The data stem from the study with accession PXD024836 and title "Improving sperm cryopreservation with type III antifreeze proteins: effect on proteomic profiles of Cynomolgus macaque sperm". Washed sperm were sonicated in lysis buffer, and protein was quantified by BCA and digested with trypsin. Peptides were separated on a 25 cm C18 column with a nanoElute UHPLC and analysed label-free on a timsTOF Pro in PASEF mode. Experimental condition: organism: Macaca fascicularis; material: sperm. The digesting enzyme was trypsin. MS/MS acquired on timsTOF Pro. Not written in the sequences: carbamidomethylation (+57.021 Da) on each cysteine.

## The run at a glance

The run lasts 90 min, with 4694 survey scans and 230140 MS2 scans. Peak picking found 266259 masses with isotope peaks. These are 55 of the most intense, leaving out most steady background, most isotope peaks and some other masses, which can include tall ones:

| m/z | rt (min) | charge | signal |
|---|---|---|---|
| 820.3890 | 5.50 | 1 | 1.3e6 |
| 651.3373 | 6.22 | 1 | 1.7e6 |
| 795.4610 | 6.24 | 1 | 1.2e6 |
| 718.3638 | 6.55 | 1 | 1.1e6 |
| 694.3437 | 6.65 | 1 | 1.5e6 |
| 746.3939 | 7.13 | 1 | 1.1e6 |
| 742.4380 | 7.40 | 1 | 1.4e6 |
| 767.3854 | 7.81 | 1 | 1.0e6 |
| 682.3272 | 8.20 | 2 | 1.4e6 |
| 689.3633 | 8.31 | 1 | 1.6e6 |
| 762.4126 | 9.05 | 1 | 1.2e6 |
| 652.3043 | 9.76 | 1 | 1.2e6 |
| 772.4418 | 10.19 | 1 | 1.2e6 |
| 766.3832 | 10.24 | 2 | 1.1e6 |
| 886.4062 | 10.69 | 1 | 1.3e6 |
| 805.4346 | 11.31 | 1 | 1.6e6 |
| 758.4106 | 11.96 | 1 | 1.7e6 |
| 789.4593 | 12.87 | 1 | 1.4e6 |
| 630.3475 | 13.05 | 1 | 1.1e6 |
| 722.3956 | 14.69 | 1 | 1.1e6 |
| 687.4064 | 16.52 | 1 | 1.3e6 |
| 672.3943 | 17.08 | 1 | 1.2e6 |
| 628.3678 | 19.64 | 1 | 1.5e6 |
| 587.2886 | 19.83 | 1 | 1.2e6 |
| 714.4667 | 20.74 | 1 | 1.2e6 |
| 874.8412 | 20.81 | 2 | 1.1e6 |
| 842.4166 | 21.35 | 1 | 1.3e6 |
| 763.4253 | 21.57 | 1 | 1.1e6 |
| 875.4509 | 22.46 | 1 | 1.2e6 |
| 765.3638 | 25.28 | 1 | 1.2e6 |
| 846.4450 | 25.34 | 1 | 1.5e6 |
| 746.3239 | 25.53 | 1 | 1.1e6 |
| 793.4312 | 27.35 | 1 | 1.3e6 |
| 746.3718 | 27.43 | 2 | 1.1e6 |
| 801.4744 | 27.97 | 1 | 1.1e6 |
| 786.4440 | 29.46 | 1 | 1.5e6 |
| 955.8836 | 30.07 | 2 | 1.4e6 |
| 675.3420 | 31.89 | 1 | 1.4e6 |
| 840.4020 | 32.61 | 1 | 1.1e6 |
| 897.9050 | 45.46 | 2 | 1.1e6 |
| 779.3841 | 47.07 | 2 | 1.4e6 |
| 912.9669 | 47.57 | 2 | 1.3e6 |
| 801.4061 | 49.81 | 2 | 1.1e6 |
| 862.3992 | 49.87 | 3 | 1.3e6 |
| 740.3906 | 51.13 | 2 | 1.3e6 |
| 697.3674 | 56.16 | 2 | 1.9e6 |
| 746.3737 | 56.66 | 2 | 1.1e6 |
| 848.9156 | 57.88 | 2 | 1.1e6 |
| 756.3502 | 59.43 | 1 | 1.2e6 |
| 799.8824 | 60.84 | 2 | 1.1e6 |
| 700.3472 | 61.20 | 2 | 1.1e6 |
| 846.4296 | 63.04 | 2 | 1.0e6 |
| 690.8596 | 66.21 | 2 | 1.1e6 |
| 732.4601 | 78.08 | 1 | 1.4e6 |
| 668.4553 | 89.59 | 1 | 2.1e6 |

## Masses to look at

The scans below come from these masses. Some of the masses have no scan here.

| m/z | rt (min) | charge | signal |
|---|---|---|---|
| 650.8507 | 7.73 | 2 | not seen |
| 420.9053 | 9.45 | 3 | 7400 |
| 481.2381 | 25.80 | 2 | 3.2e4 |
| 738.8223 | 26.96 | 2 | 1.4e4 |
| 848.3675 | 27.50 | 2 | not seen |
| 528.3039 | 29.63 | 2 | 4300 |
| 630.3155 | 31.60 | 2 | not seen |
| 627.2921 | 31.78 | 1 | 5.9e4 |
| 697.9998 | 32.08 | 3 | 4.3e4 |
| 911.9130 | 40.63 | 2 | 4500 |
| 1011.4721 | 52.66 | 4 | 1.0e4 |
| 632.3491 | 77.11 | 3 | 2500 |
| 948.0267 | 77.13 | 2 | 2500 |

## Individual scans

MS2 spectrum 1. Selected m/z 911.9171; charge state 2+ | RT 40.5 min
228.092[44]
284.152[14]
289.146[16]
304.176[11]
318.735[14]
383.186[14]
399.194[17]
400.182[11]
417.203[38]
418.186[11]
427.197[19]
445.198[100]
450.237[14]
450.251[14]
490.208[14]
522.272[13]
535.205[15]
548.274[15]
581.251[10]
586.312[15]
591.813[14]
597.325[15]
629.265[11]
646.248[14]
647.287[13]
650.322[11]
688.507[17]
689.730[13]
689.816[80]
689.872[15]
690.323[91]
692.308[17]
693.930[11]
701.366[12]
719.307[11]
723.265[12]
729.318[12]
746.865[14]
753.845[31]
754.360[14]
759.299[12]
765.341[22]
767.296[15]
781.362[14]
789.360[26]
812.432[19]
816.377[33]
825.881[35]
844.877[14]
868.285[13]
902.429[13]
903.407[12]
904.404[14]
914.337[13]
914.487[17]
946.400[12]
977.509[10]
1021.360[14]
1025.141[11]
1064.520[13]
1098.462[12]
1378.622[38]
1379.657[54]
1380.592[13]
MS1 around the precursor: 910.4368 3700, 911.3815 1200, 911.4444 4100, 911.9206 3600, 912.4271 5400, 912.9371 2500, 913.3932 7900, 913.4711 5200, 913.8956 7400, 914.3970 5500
Fragment assignments:
b3-H2O 228.092
a5 417.203
b5 445.198
y3 450.237
y5 650.322
y12++ 689.816
y12++ isotope 690.323
y13++ 753.845
b8 759.299
y6 765.341
y14++ 789.360
y15-NH3++ 816.377
precursor-NH3++ 903.407
y9 1064.520
y12 1378.622
Leading candidate: SSAAQPGCSVLDEAFQR
Estimated probability: 99%

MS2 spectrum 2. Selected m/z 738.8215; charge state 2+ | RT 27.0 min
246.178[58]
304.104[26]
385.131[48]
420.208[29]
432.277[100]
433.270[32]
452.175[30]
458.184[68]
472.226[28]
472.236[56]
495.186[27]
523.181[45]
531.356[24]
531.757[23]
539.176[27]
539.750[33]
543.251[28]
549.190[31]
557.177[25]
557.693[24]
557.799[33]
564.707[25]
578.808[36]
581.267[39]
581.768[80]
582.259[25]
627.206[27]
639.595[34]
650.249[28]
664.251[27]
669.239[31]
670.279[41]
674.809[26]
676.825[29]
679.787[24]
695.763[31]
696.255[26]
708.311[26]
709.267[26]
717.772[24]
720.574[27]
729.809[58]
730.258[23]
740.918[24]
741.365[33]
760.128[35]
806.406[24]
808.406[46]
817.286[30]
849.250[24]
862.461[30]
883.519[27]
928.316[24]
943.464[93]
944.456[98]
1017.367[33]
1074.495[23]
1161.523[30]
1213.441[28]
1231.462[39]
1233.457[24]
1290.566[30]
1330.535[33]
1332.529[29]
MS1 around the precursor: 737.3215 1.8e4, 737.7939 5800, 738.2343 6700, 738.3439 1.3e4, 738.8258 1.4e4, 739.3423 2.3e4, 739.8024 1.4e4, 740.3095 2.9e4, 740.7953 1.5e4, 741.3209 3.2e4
Fragment assignments:
y2 246.178
b4-H2O 385.131
y4 432.277
y8++ 472.236
b9++ 523.181
y5 531.356
b10-H2O++ 557.693
y10++ 581.267
precursor-H2O++ 729.809
y7 806.406
y8 943.464
y9 1074.495
y10 1161.523
b11-H2O 1213.441
b11 1231.462
y11 1290.566
b12 1330.535
Leading candidate: DAESMHDCVSVVK
Estimated probability: 99%

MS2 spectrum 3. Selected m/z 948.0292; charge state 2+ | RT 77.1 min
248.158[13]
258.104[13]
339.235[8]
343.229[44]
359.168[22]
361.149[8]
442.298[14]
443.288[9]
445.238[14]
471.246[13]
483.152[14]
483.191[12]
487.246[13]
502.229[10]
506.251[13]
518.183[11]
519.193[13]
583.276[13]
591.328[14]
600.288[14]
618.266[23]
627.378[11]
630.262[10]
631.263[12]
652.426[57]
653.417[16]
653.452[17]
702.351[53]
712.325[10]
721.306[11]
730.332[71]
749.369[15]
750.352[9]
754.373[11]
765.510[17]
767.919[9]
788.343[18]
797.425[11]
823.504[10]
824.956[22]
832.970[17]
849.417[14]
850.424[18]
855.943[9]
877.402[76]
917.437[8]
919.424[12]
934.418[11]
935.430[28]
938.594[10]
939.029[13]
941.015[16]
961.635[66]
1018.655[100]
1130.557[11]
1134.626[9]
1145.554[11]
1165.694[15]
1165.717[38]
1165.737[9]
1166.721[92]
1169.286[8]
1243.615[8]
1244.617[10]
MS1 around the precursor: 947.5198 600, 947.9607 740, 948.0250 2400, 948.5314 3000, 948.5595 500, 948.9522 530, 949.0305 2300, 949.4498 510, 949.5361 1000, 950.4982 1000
Fragment assignments:
y3 343.229
b3 359.168
y4 442.298
internal MQEE 518.183
y6 652.426
b6-H2O 712.325
b6 730.332
y7 765.510
y15++ 832.970
b7 877.402
b8 934.418
precursor-H2O++ 939.029
y9 961.635
y10 1018.655
b10 1130.557
y11 1165.737
b11 1243.615
b11 isotope 1244.617
Leading candidate: VMQEEIFGPVLPIVPVK
Estimated probability: 99%

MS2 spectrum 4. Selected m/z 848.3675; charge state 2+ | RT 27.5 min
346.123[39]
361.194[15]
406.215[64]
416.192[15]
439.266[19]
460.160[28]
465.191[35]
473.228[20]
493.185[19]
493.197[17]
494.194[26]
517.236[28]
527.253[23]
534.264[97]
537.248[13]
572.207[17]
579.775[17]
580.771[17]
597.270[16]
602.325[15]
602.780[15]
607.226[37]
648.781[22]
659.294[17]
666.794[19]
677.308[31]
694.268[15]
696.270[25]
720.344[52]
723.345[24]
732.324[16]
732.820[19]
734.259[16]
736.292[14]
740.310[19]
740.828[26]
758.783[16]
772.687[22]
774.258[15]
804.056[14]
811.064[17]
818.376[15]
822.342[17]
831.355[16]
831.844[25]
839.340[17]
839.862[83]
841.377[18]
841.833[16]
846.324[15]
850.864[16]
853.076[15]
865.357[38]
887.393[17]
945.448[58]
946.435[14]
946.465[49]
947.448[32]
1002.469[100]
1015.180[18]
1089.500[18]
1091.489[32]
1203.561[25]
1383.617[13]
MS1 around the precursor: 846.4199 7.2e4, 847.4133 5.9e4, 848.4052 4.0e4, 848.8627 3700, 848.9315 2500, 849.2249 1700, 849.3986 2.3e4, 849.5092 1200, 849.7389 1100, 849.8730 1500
Fragment assignments:
b3 346.123
y3 406.215
a4 465.191
y7++ 473.228
b4 493.197
y4-NH3 517.236
y4 534.264
b5 607.226
y11-H2O++ 666.794
b6 694.268
y5 720.344
b7-NH3 734.259
precursor-NH3++ 839.862
y7 945.448
y8 1002.469
y9 1089.500
y10 1203.561
Leading candidate: SEEFNSGPQWQCVK
Estimated probability: 99%

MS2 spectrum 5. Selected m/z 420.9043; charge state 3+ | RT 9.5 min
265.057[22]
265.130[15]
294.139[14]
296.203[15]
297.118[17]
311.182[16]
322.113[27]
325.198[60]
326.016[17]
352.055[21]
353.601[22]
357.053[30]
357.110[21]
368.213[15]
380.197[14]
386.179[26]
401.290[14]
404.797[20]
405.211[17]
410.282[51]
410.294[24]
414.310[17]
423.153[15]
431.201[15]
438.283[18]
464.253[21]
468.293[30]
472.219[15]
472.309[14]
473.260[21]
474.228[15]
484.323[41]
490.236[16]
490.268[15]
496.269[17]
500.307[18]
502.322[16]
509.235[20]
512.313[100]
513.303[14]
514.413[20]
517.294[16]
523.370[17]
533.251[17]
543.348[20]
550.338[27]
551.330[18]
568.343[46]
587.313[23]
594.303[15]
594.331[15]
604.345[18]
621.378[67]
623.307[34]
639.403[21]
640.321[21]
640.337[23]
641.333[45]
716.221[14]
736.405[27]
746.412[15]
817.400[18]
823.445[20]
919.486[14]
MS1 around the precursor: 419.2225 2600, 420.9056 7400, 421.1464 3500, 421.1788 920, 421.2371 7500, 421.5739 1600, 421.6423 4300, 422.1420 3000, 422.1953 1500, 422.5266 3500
Fragment assignments:
b3 325.198
b7-H2O++ 380.197
y3 401.290
b4 438.283
y4 484.323
y9++ 517.294
y5-NH3 604.345
y5 621.378
b6-NH3 623.307
b6 640.337
y6 736.405
y7 823.445
y8-NH3 919.486
Leading candidate: RAPISDHT(-h2o)LLR
Estimated probability: 90%

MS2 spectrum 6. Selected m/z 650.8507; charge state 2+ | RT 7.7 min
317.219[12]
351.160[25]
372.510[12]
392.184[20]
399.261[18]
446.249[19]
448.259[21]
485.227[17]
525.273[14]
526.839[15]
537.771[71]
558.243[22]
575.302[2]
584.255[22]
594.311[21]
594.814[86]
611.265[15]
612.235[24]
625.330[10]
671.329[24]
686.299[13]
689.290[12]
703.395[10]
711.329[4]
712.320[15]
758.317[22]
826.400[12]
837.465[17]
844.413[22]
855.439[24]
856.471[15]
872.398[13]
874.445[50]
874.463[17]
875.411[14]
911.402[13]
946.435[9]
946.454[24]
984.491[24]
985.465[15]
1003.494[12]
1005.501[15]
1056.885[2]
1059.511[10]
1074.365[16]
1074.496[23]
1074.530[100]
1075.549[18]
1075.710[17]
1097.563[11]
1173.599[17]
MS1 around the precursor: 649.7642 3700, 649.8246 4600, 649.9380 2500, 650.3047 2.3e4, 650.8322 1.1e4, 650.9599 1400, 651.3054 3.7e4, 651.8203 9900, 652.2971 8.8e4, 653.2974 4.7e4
Fragment assignments:
y3 317.219
y4 446.249
y10++ 537.771
y5 575.302
y11++ 594.311
y6 703.395
b8 855.439
y8 874.463
b9 984.491
y9 1003.494
y10 1074.530
b10 1097.563
Leading candidate: LIAEGNKEELGK
Estimated probability: 99%

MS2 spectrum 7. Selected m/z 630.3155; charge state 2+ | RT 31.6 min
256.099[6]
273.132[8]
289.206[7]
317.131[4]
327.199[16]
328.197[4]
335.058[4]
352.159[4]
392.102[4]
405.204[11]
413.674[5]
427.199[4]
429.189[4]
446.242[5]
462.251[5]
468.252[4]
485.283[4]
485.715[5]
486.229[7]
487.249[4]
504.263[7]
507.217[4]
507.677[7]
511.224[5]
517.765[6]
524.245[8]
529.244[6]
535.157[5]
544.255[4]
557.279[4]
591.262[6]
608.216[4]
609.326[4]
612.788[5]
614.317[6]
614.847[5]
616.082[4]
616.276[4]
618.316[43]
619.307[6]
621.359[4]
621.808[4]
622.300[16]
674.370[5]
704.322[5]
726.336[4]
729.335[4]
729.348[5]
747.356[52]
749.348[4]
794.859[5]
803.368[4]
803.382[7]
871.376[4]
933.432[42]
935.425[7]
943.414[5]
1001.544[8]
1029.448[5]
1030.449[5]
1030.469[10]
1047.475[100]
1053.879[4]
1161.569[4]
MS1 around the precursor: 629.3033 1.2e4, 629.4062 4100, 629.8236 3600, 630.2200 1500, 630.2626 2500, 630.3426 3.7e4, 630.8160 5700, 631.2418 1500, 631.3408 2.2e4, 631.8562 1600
Fragment assignments:
b3 327.199
y3 405.204
y4-NH3 487.249
y8++ 524.245
y5 618.316
precursor-NH3++ 621.808
y6-H2O 729.348
y6 747.356
y7 933.432
y8-NH3 1030.449
y8 1047.475
Leading candidate: VINWENVTER
Estimated probability: 99%

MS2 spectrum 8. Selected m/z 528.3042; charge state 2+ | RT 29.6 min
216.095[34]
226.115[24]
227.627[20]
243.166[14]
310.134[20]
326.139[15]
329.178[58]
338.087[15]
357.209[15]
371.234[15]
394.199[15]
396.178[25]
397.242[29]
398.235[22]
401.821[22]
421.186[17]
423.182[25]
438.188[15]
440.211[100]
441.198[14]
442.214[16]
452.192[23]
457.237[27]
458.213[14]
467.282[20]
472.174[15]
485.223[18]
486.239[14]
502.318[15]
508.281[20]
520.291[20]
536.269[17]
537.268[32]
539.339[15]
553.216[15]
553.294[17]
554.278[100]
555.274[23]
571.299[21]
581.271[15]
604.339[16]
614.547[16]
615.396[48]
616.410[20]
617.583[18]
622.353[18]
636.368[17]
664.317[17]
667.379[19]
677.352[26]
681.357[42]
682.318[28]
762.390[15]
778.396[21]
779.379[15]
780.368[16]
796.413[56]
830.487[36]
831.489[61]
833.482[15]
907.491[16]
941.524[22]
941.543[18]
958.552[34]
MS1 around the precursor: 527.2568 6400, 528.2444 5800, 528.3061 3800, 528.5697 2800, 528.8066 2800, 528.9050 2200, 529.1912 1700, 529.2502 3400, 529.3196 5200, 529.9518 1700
Fragment assignments:
b2 226.115
y2-NH3 243.166
b3-NH3 310.134
internal TNL 329.178
y3-H2O 371.234
b4 441.198
internal QTNL 457.237
y4 502.318
b5-H2O 536.269
b5-NH3 537.268
b5 554.278
y5 615.396
b6 667.379
b7-H2O 778.396
b7-NH3 779.379
b7 796.413
y7 830.487
y8-NH3 941.524
y8 958.552
Leading candidate: PQTNLLELK
Estimated probability: 99%

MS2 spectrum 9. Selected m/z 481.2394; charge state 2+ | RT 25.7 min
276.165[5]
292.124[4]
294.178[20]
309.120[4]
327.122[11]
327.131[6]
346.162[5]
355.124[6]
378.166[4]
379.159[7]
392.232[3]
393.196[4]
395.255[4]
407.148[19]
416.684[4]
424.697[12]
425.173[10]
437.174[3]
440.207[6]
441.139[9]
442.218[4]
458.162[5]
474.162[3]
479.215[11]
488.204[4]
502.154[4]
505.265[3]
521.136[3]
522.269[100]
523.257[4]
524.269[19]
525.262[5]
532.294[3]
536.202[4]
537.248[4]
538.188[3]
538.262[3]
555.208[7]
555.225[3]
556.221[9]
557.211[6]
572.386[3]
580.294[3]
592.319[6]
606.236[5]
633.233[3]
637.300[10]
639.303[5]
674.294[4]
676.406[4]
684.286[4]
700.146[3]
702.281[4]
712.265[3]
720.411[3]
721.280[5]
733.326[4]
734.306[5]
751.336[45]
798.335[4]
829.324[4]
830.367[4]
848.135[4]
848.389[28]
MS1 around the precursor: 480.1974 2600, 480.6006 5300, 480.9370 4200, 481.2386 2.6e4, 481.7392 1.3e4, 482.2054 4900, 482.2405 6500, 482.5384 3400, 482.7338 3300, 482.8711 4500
Fragment assignments:
y2-H2O 276.165
y2 294.178
y7++ 424.697
b4 440.207
internal NDPM 458.162
y4 522.269
y5 637.300
internal PNDPMF 702.281
y6-H2O 733.326
y6-NH3 734.306
y6 751.336
b7-NH3 798.335
y7 848.389
Leading candidate: LPNDPMFK
Estimated probability: 99%

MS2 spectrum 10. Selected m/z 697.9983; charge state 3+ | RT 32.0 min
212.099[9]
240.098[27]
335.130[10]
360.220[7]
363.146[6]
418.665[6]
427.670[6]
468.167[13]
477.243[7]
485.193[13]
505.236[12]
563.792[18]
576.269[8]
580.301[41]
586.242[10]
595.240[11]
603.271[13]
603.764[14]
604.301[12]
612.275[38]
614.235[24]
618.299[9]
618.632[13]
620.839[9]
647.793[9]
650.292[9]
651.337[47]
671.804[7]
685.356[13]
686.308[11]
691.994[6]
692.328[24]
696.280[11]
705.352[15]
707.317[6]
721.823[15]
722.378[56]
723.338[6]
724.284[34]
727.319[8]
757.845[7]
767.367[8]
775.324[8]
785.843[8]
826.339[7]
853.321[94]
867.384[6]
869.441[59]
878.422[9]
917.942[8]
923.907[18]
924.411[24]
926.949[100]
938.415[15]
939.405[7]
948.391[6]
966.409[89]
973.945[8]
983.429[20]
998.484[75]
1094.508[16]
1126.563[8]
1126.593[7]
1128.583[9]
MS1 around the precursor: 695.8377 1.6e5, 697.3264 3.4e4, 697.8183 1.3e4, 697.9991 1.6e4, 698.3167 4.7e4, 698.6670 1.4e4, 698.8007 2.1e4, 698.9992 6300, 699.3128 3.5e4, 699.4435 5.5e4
Fragment assignments:
internal GYN 335.130
y3 360.220
y10++ 563.792
y5 580.301
b11-H2O++ 603.271
b11-NH3++ 603.764
b11++ 612.275
y6 651.337
precursor-H2O+++ 691.994
precursor-NH3+++ 692.328
y7-NH3 705.352
y7 722.378
b7 724.284
b8 853.321
y8 869.441
y17-NH3++ 917.942
b17++ 923.907
b17++ isotope 924.411
a9 938.415
b9-H2O 948.391
b9 966.409
y9 998.484
b10 1094.508
y10 1126.593
Leading candidate: (pyro)-QEPGSNQEIKEFAAGYNVK
Estimated probability: 99%

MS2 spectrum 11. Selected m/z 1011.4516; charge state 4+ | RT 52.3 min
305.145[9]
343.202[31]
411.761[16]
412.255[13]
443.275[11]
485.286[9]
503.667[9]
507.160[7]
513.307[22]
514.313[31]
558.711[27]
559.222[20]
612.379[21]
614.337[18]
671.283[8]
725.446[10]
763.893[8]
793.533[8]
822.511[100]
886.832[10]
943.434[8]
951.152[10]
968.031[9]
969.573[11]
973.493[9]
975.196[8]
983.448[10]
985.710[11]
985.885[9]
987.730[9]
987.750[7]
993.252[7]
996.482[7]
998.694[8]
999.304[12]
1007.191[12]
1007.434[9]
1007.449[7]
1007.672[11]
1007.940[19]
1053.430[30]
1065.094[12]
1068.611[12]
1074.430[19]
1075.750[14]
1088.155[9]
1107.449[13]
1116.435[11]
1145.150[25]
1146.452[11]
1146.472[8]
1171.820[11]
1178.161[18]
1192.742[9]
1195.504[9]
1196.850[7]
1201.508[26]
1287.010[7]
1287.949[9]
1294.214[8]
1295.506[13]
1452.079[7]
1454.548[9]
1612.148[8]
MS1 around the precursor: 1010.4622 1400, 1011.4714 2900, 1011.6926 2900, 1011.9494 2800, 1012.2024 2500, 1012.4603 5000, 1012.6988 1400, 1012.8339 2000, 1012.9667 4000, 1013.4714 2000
Fragment assignments:
y3 343.202
y8++ 411.761
y9++ 485.286
y5 513.307
b9++ 558.711
y6 612.379
y12++ 614.337
y7 725.446
y8 822.511
y9 969.573
precursor-NH3++++ 1007.191
precursor-NH3++++ isotope 1007.434
precursor-NH3++++ isotope 1007.449
b30+++ 1074.430
b9 1116.435
b27++ 1452.079
Leading candidate: HCHCSASYLPPDCSVQSDTSPGGSIDSGNFPLVAVPAR
Estimated probability: 60%

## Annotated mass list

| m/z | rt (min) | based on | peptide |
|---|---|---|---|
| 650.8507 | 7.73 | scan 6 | LIAEGNKEELGK |
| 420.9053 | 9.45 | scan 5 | RAPISDHT(-h2o)LLR |
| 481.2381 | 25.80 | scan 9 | LPNDPMFK |
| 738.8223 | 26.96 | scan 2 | DAESMHDCVSVVK |
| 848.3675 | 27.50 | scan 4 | SEEFNSGPQWQCVK |
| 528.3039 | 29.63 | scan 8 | PQTNLLELK |
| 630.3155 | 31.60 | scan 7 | VINWENVTER |
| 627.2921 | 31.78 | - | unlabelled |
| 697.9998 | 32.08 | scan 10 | (pyro)-QEPGSNQEIKEFAAGYNVK |
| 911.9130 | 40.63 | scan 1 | SSAAQPGCSVLDEAFQR |
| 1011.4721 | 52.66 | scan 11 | HCHCSASYLPPDCSVQSDTSPGGSIDSGNFPLVAVPAR (uncertain) |
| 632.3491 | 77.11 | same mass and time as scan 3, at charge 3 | VMQEEIFGPVLPIVPVK |
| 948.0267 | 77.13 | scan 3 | VMQEEIFGPVLPIVPVK |